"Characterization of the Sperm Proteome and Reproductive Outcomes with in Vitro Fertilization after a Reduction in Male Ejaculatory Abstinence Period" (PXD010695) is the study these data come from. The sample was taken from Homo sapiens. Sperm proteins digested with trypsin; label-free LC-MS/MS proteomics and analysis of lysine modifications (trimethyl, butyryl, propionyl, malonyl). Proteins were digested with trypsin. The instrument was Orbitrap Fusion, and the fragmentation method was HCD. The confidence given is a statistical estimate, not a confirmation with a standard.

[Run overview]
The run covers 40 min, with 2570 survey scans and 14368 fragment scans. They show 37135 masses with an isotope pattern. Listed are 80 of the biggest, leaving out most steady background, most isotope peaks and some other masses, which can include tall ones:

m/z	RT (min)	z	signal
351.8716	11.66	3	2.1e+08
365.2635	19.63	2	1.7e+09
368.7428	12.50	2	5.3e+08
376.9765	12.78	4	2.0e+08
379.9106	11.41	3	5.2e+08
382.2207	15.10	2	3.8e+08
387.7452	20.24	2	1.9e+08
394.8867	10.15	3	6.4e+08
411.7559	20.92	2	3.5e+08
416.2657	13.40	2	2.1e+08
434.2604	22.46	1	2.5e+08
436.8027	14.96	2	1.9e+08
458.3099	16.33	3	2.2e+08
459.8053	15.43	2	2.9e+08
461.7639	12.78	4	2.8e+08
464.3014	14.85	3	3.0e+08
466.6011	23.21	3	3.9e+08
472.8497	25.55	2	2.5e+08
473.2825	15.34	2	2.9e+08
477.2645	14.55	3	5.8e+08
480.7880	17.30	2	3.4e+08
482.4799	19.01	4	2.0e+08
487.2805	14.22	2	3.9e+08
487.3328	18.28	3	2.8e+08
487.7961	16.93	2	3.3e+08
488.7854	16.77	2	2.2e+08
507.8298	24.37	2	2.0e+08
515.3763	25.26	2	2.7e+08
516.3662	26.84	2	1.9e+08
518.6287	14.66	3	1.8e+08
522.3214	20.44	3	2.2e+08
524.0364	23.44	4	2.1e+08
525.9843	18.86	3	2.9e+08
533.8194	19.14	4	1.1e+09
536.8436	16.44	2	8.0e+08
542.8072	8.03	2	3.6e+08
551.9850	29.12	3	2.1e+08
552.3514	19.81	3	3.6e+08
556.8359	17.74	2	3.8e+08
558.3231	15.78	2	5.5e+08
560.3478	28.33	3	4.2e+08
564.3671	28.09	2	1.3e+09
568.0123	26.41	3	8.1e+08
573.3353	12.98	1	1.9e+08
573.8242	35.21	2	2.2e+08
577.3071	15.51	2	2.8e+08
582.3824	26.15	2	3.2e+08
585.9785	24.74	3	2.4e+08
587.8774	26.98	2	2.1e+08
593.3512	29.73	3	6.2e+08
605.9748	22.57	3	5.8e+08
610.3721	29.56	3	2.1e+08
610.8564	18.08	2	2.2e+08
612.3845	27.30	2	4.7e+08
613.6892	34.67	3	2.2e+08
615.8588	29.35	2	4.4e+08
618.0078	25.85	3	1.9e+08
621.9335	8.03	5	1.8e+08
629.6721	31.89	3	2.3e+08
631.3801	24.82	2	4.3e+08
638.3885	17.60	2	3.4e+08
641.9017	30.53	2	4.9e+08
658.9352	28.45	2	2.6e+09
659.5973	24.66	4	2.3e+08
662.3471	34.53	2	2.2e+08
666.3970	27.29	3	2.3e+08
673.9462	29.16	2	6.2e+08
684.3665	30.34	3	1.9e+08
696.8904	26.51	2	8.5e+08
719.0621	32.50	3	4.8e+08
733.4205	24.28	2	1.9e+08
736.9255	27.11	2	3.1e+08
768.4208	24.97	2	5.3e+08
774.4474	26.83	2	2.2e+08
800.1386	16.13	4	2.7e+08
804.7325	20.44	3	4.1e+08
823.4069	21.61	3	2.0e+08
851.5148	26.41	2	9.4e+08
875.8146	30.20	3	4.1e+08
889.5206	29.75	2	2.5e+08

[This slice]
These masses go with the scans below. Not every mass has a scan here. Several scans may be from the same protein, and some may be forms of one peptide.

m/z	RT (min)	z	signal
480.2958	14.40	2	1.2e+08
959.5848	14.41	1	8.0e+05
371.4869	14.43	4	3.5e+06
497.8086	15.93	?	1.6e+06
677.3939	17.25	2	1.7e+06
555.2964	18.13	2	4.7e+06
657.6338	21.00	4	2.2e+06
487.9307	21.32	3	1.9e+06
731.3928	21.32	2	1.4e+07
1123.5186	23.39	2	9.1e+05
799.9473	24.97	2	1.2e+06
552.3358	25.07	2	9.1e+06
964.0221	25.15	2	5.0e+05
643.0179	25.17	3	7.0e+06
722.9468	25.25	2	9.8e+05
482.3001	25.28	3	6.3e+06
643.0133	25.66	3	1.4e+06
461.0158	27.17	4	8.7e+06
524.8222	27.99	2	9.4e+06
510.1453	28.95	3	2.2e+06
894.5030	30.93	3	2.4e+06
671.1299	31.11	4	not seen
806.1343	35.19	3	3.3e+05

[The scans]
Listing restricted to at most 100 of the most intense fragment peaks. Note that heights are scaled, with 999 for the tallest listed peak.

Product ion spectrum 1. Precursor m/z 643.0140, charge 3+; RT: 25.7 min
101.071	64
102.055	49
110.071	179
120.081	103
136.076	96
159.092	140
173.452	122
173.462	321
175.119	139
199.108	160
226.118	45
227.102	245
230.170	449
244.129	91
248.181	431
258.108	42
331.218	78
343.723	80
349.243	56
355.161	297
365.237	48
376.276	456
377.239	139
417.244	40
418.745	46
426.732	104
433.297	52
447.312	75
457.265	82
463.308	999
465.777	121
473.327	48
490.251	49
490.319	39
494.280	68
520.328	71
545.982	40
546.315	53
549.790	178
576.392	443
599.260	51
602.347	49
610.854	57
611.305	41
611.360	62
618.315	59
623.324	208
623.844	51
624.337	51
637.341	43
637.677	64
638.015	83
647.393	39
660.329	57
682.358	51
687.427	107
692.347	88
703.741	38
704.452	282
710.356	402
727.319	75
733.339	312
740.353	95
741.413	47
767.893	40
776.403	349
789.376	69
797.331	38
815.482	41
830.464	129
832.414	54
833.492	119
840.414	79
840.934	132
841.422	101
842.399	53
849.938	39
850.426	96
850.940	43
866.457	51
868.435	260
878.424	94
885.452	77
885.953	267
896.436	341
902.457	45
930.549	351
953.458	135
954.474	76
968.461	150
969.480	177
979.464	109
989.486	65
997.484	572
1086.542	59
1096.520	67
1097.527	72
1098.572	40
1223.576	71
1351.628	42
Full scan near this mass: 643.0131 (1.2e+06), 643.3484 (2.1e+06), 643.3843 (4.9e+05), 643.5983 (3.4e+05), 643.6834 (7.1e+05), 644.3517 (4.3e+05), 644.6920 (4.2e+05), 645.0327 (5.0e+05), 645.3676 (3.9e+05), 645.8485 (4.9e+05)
Proposed sequence: [TMT6plex]-TYESWTPEQISK[TMT6plex] (prob. 99%)
Matched peaks: imm Q 101.071, imm E 102.055, imm Y 136.076, imm W 159.092, int. TP 199.108, int. PE 227.102, intact tag 230.170, int. EQ 258.108, b1+ 331.218, y4-H2O++ 343.723, int. PEQ 355.161, y1+ 376.276, y6-NH3++ 457.265, y2+ 463.308, y6++ 465.777, b2+ 494.280, y3+ 576.392, b3+ 623.324, precursor-NH3+++ 637.341, precursor-NH3+++ 13C 637.677, precursor-NH3+++ 13C2 638.015, a4+ 682.358, y4-NH3+ 687.427, b4-H2O+ 692.347, y4+ 704.452, b4+ 710.356, y5-H2O+ 815.482, y5+ 833.492, a5+ 868.435, b5-H2O+ 878.424, b5+ 896.436, y6+ 930.549, b6-H2O+ 979.464, b6+ 997.484, b8+ 1223.576, b9+ 1351.628
Likely interfering peptide: [TMT6plex]-SMYETPSLEQDLER [z=3] - y1+ 175.119, y3+ 417.244, b3+ 611.305, y5+ 660.329, b4+ 740.353, y6+ 789.376, y7+ 902.457, y8+ 989.486, y9+ 1086.542

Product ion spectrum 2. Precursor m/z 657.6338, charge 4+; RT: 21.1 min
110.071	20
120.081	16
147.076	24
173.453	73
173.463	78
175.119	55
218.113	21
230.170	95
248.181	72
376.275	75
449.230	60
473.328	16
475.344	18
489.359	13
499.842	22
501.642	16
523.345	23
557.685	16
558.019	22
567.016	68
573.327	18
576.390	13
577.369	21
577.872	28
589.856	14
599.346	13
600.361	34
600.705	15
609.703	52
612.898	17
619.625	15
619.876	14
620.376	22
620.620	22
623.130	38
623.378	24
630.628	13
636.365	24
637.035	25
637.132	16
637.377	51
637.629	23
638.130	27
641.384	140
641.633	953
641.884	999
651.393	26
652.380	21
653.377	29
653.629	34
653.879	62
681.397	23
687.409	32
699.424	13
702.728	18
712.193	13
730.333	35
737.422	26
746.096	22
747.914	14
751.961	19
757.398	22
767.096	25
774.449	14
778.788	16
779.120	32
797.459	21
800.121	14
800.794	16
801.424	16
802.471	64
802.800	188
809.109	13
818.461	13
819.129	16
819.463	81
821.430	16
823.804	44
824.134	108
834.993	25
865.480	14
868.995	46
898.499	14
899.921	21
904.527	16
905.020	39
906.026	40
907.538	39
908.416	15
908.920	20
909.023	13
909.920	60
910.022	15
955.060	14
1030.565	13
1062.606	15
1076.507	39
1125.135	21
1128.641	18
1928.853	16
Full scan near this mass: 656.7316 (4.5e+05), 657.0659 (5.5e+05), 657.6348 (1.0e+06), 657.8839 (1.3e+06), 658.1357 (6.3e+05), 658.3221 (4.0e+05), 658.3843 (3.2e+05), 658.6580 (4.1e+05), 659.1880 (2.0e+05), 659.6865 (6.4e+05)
Proposed sequence: [TMT6plex]-VSK[TMT6plex]NEEK[TMT6plex]PVQMM[Oxidation]FK[TMT6plex] (prob. 45%) / [TMT6plex]-VSK[TMT6plex]NEEK[TMT6plex]PVQM[Oxidation]MFK[TMT6plex] (prob. 40%)
Matched peaks (best match): imm F 120.081, intact tag 230.170, y1+ 376.275, b7+++ 501.642, y2+ 523.345, b9+++ 567.016, b6++ 573.327, b10+++ 609.703, precursor-CH4SO++++ 641.633, precursor-CH4SO++++ 13C 641.884, b11+++ 653.377, y4-CH4SO+ 737.422, b7++ 751.961, y13+++ 767.096, y4+ 801.424, y5-CH4SO+ 865.480, b6-NH3+ 1128.641

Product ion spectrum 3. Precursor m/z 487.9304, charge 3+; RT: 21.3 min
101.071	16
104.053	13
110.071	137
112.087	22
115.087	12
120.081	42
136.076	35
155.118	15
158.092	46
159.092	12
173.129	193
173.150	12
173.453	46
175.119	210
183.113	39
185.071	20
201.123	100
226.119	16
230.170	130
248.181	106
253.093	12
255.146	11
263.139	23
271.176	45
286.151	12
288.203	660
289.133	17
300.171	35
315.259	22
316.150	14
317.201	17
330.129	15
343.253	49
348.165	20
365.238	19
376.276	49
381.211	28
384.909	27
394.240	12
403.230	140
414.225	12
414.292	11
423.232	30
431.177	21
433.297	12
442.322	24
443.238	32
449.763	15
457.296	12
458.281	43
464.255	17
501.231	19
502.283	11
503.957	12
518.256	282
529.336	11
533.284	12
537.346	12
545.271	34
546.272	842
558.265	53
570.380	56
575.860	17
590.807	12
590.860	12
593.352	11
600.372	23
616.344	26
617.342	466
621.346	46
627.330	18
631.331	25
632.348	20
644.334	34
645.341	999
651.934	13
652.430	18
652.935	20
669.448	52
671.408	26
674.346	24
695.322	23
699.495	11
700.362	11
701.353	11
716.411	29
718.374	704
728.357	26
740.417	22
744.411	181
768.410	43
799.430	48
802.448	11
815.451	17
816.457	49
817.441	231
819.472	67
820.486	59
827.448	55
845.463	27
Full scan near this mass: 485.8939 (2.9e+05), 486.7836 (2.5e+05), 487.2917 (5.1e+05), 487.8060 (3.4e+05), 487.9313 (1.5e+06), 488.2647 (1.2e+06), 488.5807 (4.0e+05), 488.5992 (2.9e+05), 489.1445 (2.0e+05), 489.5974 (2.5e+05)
Proposed sequence: [TMT6plex]-SGDGVVTVDDLR (prob. 99%)
Matched peaks: imm R-NH3 112.087, y1-NH3+ 158.092, int. VT-CO 173.129, y1+ 175.119, int. VT-H2O 183.113, int. VT 201.123, intact tag 230.170, y2-NH3+ 271.176, y2+ 288.203, int. TVD 316.150, b1+ 317.201, int. VDD 330.129, y3+ 403.230, int. TVDD 431.177, y4-NH3+ 501.231, y4+ 518.256, b4+ 546.272, a5+ 617.342, b5-H2O+ 627.330, b5+ 645.341, y6-H2O+ 700.362, y6-NH3+ 701.353, a6+ 716.411, y6+ 718.374, b6+ 744.411, y7-H2O+ 799.430, y7+ 817.441, b7-H2O+ 827.448, b7+ 845.463

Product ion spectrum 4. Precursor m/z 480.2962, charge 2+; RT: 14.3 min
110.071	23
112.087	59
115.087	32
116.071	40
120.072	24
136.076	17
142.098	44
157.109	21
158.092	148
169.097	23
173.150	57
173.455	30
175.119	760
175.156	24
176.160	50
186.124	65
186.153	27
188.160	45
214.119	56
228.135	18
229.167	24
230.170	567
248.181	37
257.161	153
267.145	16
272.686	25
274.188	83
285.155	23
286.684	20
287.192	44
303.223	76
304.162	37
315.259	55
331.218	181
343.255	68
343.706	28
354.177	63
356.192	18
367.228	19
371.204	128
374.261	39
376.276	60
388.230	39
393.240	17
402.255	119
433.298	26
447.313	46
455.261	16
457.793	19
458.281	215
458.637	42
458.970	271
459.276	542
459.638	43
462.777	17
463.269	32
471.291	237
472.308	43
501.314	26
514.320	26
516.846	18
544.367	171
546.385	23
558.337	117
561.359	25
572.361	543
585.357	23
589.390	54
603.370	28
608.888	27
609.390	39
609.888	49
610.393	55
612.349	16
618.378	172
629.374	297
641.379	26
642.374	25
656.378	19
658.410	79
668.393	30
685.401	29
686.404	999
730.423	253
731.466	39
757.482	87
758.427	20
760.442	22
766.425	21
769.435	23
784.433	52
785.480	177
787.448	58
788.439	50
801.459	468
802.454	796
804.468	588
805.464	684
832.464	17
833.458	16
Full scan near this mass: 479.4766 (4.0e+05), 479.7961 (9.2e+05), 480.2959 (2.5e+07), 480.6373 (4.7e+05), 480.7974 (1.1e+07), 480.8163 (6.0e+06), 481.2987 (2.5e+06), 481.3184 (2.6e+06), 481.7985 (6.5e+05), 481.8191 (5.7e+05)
Proposed sequence: [TMT6plex]-TAGINVR (prob. 99%)
Matched peaks: imm R-NH3 112.087, y1-H2O+ 157.109, y1-NH3+ 158.092, y1+ 175.119, int. NV-CO 186.124, int. NV 214.119, int. IN 228.135, intact tag 230.170, y2-NH3+ 257.161, y2+ 274.188, int. GIN 285.155, a1+ 303.223, b1+ 331.218, int. AGIN 356.192, y3-NH3+ 371.204, a2+ 374.261, y3+ 388.230, b2+ 402.255, b3+ 459.276, precursor-H2O++ 471.291, y4+ 501.314, a4+ 544.367, y5+ 558.337, b4+ 572.361, y6-NH3+ 612.349, y6+ 629.374, a5+ 658.410, b5-H2O+ 668.393, b5+ 686.404, a6+ 757.482, b6+ 785.480

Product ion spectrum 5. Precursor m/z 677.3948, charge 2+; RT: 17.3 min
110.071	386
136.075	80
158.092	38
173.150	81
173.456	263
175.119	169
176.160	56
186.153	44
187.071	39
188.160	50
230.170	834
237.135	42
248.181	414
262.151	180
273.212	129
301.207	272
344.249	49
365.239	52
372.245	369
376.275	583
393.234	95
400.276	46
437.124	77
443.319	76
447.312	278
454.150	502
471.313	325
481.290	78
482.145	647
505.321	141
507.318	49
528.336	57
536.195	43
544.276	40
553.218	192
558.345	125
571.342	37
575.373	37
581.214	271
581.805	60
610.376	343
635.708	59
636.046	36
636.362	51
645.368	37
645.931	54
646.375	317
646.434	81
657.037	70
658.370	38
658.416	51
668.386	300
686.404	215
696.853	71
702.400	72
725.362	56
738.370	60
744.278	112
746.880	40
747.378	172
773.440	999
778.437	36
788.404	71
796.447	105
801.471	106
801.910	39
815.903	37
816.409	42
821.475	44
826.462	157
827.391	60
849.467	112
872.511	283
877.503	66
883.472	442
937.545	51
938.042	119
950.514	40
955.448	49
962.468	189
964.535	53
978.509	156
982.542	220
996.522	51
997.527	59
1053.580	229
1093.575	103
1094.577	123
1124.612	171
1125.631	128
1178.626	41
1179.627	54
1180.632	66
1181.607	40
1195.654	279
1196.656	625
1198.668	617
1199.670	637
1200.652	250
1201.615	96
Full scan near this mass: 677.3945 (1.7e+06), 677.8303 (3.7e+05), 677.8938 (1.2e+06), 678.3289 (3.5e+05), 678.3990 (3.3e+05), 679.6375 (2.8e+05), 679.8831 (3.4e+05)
Proposed sequence: [TMT6plex]-AAVSQYEK[TMT6plex] (prob. 99%)
Matched peaks: imm Y 136.075, intact tag 230.170, a1+ 273.212, b1+ 301.207, a2+ 344.249, b2+ 372.245, y1+ 376.275, a3+ 443.319, b3+ 471.313, y2+ 505.321, b4+ 558.345, y3+ 668.386, b5+ 686.404, y4-H2O+ 778.437, y4+ 796.447, a6+ 821.475, b6+ 849.467, y5+ 883.472, a7+ 950.514, y6-H2O+ 964.535, b7+ 978.509, y6+ 982.542, y7+ 1053.580
Likely interfering peptide: [TMT6plex]-GLQSSVYESR [z=2] - y1+ 175.119, y2+ 262.151, b2+ 400.276, b3+ 528.336, b5+ 702.400, b6+ 801.471, y7+ 827.391, y8+ 955.448, b8+ 1093.575

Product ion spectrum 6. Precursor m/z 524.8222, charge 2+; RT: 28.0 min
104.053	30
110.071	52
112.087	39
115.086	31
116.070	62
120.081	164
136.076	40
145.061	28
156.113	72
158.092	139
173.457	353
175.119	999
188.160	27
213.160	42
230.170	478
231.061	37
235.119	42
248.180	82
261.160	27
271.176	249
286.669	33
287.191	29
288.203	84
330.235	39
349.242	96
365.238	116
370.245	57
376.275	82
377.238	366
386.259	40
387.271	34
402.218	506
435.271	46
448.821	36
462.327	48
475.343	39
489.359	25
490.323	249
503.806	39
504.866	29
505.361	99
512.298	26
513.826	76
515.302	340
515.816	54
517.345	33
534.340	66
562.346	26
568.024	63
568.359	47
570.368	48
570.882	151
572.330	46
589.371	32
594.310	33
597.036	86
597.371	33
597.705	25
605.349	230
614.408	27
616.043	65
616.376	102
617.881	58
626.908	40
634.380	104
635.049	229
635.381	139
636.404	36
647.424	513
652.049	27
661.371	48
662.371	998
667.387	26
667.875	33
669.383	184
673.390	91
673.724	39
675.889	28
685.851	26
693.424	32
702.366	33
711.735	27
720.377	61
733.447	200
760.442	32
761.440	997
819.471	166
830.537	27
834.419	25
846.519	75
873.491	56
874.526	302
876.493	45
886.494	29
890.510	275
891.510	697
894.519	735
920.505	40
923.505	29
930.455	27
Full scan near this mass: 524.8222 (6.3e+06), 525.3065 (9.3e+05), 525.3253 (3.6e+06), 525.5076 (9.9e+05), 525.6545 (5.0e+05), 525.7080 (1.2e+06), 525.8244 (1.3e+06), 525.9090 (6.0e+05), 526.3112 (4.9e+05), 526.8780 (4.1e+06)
Proposed sequence: [TMT6plex]-GDLFVLR (prob. 99%)
Matched peaks: imm R-NH3 112.087, imm F 120.081, y1-NH3+ 158.092, y1+ 175.119, int. VL 213.160, intact tag 230.170, int. LF 261.160, y2-NH3+ 271.176, b1+ 287.191, y2+ 288.203, y3-NH3+ 370.245, y3+ 387.271, b2+ 402.218, b3+ 515.302, precursor-H2O++ 515.816, y4+ 534.340, a4+ 634.380, y5+ 647.424, b4+ 662.371, a5+ 733.447, b5+ 761.440, b6+ 874.526

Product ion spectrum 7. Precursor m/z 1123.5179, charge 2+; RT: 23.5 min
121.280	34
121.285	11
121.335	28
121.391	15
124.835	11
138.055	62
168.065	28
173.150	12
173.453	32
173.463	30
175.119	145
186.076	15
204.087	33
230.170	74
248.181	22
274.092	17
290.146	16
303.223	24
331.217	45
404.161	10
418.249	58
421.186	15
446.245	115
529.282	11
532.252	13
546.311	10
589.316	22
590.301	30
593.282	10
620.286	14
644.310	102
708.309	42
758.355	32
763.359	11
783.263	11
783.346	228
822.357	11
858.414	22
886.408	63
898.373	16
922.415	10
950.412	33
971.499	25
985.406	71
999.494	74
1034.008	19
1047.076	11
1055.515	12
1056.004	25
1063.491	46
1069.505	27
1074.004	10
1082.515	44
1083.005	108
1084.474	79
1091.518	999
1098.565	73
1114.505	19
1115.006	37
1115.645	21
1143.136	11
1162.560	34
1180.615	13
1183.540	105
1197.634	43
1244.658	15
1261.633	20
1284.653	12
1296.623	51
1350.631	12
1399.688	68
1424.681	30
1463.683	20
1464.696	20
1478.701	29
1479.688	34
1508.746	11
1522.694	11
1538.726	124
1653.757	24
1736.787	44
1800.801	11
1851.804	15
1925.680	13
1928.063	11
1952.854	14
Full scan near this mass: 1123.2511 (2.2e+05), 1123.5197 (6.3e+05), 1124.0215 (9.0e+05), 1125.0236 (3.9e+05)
Proposed sequence: [TMT6plex]-TDM[Oxidation]DNQIVVSDYAQMDR (prob. 99%)
Matched peaks: y1+ 175.119, intact tag 230.170, y2+ 290.146, a1+ 303.223, b1+ 331.217, y3-NH3+ 404.161, a2+ 418.249, y3+ 421.186, b2+ 446.245, b3-CH4SO+ 529.282, b3+ 593.282, y5+ 620.286, b4-CH4SO+ 644.310, b4+ 708.309, b5-CH4SO+ 758.355, y6+ 783.346, b5+ 822.357, b6-CH4SO+ 886.408, y7+ 898.373, a6+ 922.415, b6+ 950.412, y8+ 985.406, b7-CH4SO+ 999.494, b7+ 1063.491, y9+ 1084.474, precursor-CH4SO++ 1091.518, b8-CH4SO+ 1098.565, precursor-H2O++ 1114.505, precursor-NH3++ 1115.006, b8+ 1162.560, y10+ 1183.540, b9-CH4SO+ 1197.634, b9+ 1261.633, y11+ 1296.623, b11-CH4SO+ 1399.688, y12+ 1424.681, b11+ 1463.683, b11+ 13C 1464.696, y13+ 1538.726, y14+ 1653.757, y15-CH4SO+ 1736.787, y15+ 1800.801

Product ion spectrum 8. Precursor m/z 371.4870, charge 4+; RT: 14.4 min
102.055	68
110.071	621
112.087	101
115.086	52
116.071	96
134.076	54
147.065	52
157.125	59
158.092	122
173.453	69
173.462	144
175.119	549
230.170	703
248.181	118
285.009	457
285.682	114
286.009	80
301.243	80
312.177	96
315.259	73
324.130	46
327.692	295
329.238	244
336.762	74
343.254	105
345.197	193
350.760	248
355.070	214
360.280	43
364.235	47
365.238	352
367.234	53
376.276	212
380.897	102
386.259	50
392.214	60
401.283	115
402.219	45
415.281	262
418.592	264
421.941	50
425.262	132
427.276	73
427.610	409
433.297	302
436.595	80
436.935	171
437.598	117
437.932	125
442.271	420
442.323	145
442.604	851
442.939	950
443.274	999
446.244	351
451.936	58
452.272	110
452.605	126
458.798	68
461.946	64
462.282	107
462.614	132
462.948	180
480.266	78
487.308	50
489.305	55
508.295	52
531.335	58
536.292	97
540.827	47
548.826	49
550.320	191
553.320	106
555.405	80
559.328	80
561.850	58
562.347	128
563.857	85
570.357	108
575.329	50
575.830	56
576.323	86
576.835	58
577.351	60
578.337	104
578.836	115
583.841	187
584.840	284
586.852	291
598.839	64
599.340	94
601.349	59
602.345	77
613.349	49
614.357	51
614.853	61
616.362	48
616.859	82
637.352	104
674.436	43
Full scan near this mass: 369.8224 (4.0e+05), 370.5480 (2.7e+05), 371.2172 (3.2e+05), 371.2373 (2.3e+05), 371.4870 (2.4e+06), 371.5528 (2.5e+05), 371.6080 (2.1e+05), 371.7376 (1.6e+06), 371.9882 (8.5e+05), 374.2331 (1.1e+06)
Proposed sequence: unknown

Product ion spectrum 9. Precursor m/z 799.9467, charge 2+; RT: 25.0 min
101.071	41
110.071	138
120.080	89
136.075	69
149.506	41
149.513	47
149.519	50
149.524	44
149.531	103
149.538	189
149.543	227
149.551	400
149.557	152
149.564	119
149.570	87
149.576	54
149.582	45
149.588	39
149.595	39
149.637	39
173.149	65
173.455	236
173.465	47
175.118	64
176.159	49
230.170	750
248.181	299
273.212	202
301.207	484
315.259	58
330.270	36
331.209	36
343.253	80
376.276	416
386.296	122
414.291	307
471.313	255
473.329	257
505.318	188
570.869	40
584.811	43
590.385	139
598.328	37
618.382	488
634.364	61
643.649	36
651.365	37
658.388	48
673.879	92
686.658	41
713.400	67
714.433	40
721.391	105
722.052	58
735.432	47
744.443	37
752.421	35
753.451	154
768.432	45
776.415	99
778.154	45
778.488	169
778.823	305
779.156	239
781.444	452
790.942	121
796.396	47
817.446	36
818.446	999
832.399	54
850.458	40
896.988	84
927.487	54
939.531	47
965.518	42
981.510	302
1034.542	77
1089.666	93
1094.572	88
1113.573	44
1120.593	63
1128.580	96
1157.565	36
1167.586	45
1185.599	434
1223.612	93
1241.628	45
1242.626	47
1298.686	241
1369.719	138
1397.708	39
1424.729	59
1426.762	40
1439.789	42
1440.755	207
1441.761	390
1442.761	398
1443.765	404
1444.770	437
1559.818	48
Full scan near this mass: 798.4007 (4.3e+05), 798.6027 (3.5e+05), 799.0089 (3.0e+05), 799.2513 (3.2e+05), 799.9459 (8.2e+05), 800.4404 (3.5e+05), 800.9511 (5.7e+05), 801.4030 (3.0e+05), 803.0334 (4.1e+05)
Proposed sequence: [TMT6plex]-AIGFYPSEEK[TMT6plex] (prob. 99%)
Matched peaks: imm F 120.080, imm Y 136.075, intact tag 230.170, a1+ 273.212, b1+ 301.207, y1+ 376.276, a2+ 386.296, b2+ 414.291, b3+ 471.313, y2+ 505.318, a4+ 590.385, b4+ 618.382, y3+ 634.364, y4+ 721.391, a5+ 753.451, b5+ 781.444, precursor-H2O++ 790.942, y5+ 818.446, y6+ 981.510, b8+ 1094.572, y7+ 1128.580, y8-H2O+ 1167.586, y8+ 1185.599, b9+ 1223.612, y9+ 1298.686

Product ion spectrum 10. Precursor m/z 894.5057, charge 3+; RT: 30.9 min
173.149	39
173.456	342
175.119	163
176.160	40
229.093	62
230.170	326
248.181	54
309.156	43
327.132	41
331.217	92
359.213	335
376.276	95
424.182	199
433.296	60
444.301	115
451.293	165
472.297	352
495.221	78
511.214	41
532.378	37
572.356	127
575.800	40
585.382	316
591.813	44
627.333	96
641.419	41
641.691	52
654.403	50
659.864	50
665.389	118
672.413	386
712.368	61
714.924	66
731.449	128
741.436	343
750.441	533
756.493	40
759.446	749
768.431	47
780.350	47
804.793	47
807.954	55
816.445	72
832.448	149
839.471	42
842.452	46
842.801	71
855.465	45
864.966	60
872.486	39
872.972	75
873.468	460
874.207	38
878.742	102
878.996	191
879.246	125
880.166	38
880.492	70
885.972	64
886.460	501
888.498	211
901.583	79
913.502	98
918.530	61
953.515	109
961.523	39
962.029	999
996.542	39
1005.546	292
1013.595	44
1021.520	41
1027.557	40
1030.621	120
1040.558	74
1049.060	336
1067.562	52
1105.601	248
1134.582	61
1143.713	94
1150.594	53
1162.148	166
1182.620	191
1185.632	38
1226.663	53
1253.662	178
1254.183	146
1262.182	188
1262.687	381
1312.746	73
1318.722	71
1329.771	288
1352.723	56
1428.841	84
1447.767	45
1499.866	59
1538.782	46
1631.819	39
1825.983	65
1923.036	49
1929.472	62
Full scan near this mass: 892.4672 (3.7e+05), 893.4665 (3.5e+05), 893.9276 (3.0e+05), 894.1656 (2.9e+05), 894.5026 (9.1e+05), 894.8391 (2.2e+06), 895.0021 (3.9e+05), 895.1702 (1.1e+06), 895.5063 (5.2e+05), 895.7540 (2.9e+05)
Proposed sequence: [TMT6plex]-EILSSPPNDAVGELEQQLK[TMT6plex]R (prob. 99%)
Matched peaks: y1+ 175.119, intact tag 230.170, int. PPN 309.156, int. PND 327.132, a1+ 331.217, b1+ 359.213, int. PPND 424.182, a2+ 444.301, y5++ 451.293, b2+ 472.297, int. PPNDA 495.221, y2+ 532.378, y7++ 572.356, b3+ 585.382, b4-H2O+ 654.403, y9++ 665.389, b4+ 672.413, y10++ 714.924, a5+ 731.449, b5-H2O+ 741.436, y11++ 750.441, y4-NH3+ 756.493, b5+ 759.446, y12++ 807.954, precursor-H2O+++ 888.498, y5+ 901.583, y14++ 913.502, y15-NH3++ 953.515, y15++ 962.029, y16-H2O++ 996.542, y16++ 1005.546, y6-NH3+ 1013.595, y6+ 1030.621, y17++ 1049.060, y18++ 1105.601, y7+ 1143.713, y19++ 1162.148, b9+ 1182.620, b10+ 1253.662, b19++ 1254.183, y9-NH3+ 1312.746, y9+ 1329.771, b11+ 1352.723, y10+ 1428.841, y11+ 1499.866, b13+ 1538.782, y14+ 1825.983, y15+ 1923.036

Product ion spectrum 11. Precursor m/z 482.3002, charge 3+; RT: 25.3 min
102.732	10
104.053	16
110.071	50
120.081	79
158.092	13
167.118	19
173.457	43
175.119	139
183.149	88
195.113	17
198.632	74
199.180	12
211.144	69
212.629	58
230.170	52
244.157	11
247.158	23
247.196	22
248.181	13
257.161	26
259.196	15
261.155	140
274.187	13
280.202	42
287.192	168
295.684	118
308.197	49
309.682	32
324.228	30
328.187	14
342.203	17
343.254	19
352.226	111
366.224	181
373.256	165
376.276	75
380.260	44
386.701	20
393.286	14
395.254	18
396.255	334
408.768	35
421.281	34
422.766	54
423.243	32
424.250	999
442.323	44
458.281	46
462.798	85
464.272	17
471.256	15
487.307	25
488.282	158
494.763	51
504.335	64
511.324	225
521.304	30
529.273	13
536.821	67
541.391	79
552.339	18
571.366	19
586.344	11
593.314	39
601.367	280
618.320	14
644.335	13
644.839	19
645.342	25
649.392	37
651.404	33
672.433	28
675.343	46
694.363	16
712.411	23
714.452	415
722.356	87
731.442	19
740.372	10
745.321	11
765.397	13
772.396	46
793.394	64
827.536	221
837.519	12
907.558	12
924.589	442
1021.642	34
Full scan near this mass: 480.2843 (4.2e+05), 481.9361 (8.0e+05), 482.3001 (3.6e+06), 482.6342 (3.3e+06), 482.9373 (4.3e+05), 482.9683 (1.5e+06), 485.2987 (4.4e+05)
Proposed sequence: [TMT6plex]-GHPPLLLDVVR (prob. 99%)
Matched peaks: imm H 110.071, y1-NH3+ 158.092, int. PP-CO 167.118, y1+ 175.119, int. PL-CO 183.149, int. PP 195.113, int. PL 211.144, b2++ 212.629, intact tag 230.170, y2-NH3+ 257.161, a1+ 259.196, b3++ 261.155, y2+ 274.187, b1+ 287.192, int. PPL 308.197, b4++ 309.682, int. PLL 324.228, int. LDV 328.187, int. LLD 342.203, b5++ 366.224, y3+ 373.256, a2+ 396.255, int. PPLL 421.281, b6++ 422.766, b2+ 424.250, y8++ 462.798, y4-NH3+ 471.256, y4+ 488.282, y9++ 511.324, b3+ 521.304, b8++ 536.821, int. PLLLD 552.339, y5+ 601.367, int. PPLLLD 649.392, int. PLLLDV 651.404, y6+ 714.452, b5+ 731.442, y7+ 827.536, y8-NH3+ 907.558, y8+ 924.589, y9+ 1021.642
Likely interfering peptide: [TMT6plex]-IVVMPGGGITDR [z=3] - b2+ 442.323, b3+ 541.391, y6+ 618.320, b4+ 672.433, y7+ 675.343, y8+ 772.396

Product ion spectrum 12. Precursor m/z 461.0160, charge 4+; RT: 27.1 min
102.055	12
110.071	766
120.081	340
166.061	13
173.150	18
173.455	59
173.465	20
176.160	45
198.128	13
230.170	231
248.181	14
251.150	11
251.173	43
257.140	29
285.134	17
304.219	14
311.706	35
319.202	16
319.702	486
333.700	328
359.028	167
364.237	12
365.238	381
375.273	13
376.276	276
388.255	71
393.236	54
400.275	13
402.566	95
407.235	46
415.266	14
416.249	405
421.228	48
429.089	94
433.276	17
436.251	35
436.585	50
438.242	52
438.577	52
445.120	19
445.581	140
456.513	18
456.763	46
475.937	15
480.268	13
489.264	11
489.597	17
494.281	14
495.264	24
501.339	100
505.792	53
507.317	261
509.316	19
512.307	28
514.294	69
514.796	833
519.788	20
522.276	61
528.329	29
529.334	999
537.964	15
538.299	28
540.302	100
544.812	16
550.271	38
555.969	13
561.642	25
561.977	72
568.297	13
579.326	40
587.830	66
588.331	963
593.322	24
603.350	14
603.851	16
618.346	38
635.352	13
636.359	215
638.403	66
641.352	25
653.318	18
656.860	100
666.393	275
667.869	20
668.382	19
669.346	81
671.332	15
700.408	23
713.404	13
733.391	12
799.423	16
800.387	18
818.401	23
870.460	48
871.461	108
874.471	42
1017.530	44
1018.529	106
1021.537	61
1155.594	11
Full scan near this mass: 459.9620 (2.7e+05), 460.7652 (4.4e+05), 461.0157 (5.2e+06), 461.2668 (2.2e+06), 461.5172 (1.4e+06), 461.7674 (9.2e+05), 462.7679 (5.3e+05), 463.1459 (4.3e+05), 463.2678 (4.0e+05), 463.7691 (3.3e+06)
Proposed sequence: not identified

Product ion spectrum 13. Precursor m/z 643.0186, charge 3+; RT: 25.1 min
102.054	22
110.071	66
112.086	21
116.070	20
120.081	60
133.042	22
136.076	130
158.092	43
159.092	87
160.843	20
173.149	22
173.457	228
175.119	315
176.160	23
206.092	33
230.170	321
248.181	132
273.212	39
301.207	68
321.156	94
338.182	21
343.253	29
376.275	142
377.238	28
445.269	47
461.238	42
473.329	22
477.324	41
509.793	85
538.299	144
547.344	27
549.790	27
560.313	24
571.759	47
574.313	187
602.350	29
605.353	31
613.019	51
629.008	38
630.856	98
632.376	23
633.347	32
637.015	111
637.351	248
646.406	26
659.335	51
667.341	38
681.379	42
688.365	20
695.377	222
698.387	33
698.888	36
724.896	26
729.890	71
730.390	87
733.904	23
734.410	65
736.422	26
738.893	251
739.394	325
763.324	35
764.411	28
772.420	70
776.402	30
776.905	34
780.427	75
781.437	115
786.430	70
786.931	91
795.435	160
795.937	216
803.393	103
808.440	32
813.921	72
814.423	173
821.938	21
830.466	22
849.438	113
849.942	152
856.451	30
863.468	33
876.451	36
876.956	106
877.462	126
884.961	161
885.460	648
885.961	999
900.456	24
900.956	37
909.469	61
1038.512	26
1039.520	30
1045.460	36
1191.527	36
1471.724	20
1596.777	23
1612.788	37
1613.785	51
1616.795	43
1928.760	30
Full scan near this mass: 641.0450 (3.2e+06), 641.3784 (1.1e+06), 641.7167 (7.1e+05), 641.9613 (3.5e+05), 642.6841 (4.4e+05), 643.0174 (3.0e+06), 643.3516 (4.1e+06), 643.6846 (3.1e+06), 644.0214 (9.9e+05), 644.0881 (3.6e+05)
Proposed sequence: [TMT6plex]-AC[Carbamidomethyl]AK[TMT6plex]EELESLYR (prob. 99%)
Matched peaks: imm E 102.054, imm R-NH3 112.086, imm C(cam) 133.042, imm Y 136.076, y1-NH3+ 158.092, y1+ 175.119, intact tag 230.170, a1+ 273.212, b1+ 301.207, y2-NH3+ 321.156, y2+ 338.182, b4++ 445.269, b2+ 461.238, b5++ 509.793, y4+ 538.299, b6++ 574.313, b7++ 630.856, precursor-H2O+++ 637.015, precursor-H2O+++ 13C 637.351, y5+ 667.341, b8++ 695.377, y9++ 698.387, y9++ 13C 698.888, y10-H2O++ 724.896, b9-H2O++ 729.890, b9-H2O++ 13C 730.390, y10++ 733.904, b9++ 738.893, b9++ 13C 739.394, y6+ 780.427, b10-H2O++ 786.430, b10-H2O++ 13C 786.931, b10++ 795.435, b10++ 13C 795.937, y11++ 813.921, y7+ 909.469, y8+ 1038.512, y8+ 13C 1039.520

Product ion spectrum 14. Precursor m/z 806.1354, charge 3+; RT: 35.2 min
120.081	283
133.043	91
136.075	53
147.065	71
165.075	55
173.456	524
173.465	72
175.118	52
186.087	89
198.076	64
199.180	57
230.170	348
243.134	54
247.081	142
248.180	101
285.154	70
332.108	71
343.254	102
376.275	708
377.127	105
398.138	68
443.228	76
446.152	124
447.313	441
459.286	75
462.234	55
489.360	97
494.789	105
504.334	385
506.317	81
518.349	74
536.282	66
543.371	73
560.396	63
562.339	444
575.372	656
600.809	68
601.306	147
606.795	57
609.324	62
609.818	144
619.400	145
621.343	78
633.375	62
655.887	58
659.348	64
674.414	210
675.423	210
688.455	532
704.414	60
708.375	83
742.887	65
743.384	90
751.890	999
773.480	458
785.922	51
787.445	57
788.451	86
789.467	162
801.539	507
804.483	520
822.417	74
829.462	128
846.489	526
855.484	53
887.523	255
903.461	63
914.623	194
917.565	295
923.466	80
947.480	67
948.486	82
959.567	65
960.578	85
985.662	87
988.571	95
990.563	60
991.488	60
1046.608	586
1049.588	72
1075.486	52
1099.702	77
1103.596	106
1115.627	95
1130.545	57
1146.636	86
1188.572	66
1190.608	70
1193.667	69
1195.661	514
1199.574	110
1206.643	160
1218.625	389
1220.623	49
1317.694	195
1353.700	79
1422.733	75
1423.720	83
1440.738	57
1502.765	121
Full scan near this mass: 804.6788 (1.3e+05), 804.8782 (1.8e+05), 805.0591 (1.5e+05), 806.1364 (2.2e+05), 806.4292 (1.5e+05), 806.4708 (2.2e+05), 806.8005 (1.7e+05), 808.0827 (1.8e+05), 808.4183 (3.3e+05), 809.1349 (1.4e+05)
Proposed sequence: [TMT6plex]-ILSMVNTDDVNAIILAQK[TMT6plex] (prob. 99%)
Matched peaks: intact tag 230.170, int. VNA 285.154, int. TDD 332.108, b1+ 343.254, y1+ 376.275, int. NTDD 446.152, y2+ 504.334, b3+ 543.371, y3+ 575.372, b4+ 674.414, y4+ 688.455, b5+ 773.480, y5+ 801.539, b6+ 887.523, y6+ 914.623, a7+ 960.578, y7+ 985.662, b7+ 988.571, y8+ 1099.702, b8+ 1103.596, b9+ 1218.625, b10+ 1317.694, b12+ 1502.765

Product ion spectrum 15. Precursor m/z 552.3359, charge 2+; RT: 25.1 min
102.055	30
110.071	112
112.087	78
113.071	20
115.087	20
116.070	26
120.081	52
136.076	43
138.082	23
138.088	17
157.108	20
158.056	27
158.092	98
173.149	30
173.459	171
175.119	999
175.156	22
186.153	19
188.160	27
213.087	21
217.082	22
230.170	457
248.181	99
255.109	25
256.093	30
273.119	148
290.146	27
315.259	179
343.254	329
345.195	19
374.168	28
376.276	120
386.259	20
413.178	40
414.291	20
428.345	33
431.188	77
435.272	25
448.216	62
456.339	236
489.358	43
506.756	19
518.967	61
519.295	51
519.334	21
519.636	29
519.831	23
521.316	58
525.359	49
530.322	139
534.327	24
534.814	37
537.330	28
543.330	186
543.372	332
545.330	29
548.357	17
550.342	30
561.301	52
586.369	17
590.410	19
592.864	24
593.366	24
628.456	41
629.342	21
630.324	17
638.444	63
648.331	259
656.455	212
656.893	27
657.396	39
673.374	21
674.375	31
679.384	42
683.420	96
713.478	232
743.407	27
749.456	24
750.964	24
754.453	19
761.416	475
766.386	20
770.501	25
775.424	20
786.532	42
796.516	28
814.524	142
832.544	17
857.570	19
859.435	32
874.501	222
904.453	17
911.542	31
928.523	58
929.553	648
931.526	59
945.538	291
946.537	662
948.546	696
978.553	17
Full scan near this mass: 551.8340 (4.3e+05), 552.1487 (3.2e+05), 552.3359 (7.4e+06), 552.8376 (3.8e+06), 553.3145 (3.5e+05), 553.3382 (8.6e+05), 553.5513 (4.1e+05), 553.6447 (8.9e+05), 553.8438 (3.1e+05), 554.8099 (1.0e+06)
Proposed sequence: [TMT6plex]-LLSLGTDR (prob. 95%)
Matched peaks: imm R-NH3 112.087, y1-H2O+ 157.108, y1-NH3+ 158.092, y1+ 175.119, int. TD 217.082, intact tag 230.170, y2-NH3+ 273.119, y2+ 290.146, a1+ 315.259, b1+ 343.254, y3-NH3+ 374.168, a2+ 428.345, y4-NH3+ 431.188, y4+ 448.216, b2+ 456.339, b3-H2O+ 525.359, precursor-H2O++ 543.330, b3+ 543.372, y5+ 561.301, a4+ 628.456, y6-H2O+ 630.324, b4-H2O+ 638.444, y6+ 648.331, b4+ 656.455, b5+ 713.478, y7-H2O+ 743.407, y7+ 761.416, a6+ 786.532, b6-H2O+ 796.516, b6+ 814.524, b7-H2O+ 911.542, b7+ 929.553
Likely interfering peptide: [TMT6plex]-ALMETEAPLQVAR [z=3] - b2+ 414.291, b3+ 545.330, y5+ 586.369, b4+ 674.375, y6+ 683.420, y7+ 754.453, b5+ 775.424

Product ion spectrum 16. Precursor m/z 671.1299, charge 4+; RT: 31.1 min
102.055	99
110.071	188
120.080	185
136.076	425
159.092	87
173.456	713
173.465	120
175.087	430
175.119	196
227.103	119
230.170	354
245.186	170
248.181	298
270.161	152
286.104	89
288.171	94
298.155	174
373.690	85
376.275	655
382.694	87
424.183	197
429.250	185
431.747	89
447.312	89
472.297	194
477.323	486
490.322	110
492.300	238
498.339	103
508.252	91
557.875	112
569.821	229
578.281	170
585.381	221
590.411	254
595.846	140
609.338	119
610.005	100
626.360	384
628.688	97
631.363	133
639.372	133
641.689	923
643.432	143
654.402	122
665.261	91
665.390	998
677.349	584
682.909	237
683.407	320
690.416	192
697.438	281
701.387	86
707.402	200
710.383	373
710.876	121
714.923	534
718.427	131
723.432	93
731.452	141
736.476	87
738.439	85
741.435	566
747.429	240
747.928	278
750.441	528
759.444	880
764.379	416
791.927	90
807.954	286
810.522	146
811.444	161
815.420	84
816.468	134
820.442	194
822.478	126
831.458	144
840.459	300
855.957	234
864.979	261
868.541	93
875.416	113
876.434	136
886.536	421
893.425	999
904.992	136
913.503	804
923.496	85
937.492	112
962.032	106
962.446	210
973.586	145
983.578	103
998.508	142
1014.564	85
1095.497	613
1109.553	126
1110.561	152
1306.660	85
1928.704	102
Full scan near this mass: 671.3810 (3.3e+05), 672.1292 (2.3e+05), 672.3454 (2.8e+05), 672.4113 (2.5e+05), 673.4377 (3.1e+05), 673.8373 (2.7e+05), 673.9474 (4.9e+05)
The same neutral mass as scan 10, at another charge and at about the same time. The peaks in common include scan 10's b5+, y1+, y9++, y10++, y11++, y12++, y14++ and y15++.
Proposed sequence: [TMT6plex]-EILSSPPNDAVGELEQQLK[TMT6plex]R (prob. 99%)
Matched peaks: imm E 102.055, y1+ 175.119, intact tag 230.170, int. PPND 424.183, b2+ 472.297, b3+ 585.381, y14+++ 609.338, y15+++ 641.689, b4-H2O+ 654.402, y9++ 665.390, y10++ 714.923, a5+ 731.452, b5-H2O+ 741.435, y11++ 750.441, b5+ 759.444, y12++ 807.954, y13++ 864.979, y14-NH3++ 904.992, y14++ 913.503, y15++ 962.032

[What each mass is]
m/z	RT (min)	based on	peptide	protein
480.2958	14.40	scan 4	[TMT6plex]-TAGINVR	CCT4
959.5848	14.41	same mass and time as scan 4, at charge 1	[TMT6plex]-TAGINVR	CCT4
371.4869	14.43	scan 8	unlabelled	-
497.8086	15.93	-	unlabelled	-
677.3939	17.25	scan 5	[TMT6plex]-AAVSQYEK[TMT6plex]	DYNC2H1
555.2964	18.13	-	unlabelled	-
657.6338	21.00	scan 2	[TMT6plex]-VSK[TMT6plex]NEEK[TMT6plex]PVQMM[Oxidation]FK[TMT6plex] (site uncertain)	SERPINB6
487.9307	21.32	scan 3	[TMT6plex]-SGDGVVTVDDLR	CAPS
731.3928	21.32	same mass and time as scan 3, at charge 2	[TMT6plex]-SGDGVVTVDDLR	CAPS
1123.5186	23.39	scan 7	[TMT6plex]-TDM[Oxidation]DNQIVVSDYAQMDR	CCT4
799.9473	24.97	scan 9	[TMT6plex]-AIGFYPSEEK[TMT6plex]	CFAP251
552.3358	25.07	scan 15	[TMT6plex]-LLSLGTDR	CFAP251 (or a close relative)
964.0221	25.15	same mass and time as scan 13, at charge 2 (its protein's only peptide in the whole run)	[TMT6plex]-AC[Carbamidomethyl]AK[TMT6plex]EELESLYR	CFAP206 (rests on one peptide)
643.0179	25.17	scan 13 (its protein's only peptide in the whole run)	[TMT6plex]-AC[Carbamidomethyl]AK[TMT6plex]EELESLYR	CFAP206 (rests on one peptide)
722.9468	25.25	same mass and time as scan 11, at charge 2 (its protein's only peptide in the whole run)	[TMT6plex]-GHPPLLLDVVR	PEX11B (rests on one peptide)
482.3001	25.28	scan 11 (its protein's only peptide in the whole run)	[TMT6plex]-GHPPLLLDVVR	PEX11B (rests on one peptide)
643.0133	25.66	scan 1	[TMT6plex]-TYESWTPEQISK[TMT6plex]	DYNC2H1
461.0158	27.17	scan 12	unlabelled	-
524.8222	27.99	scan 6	[TMT6plex]-GDLFVLR	CFAP251
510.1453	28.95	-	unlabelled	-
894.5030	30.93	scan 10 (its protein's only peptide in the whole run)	[TMT6plex]-EILSSPPNDAVGELEQQLK[TMT6plex]R	HOOK1 (rests on one peptide)
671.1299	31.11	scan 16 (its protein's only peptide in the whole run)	[TMT6plex]-EILSSPPNDAVGELEQQLK[TMT6plex]R	HOOK1 (rests on one peptide)
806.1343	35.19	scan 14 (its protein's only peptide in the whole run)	[TMT6plex]-ILSMVNTDDVNAIILAQK[TMT6plex]	KXD1 (rests on one peptide)

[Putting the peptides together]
- Scans 1 and 5: 2 peptides of Cytoplasmic dynein 2 heavy chain 1 (DYNC2H1, Q8NCM8). These scans cover residues 383-390 and 3843-3854 of its 4307 residues.
- Scans 4 and 7: 2 peptides of T-complex protein 1 subunit delta (CCT4, P50991). These scans cover residues 258-274 and 490-496 of its 539 residues.
- Scans 6, 9 and 15: 3 peptides of Cilia- and flagella-associated protein 251 (CFAP251, Q8TBY9). These scans cover residues 571-577, 760-767 and 993-1002 of its 1149 residues. 1 of the peptides could also come from a close relative.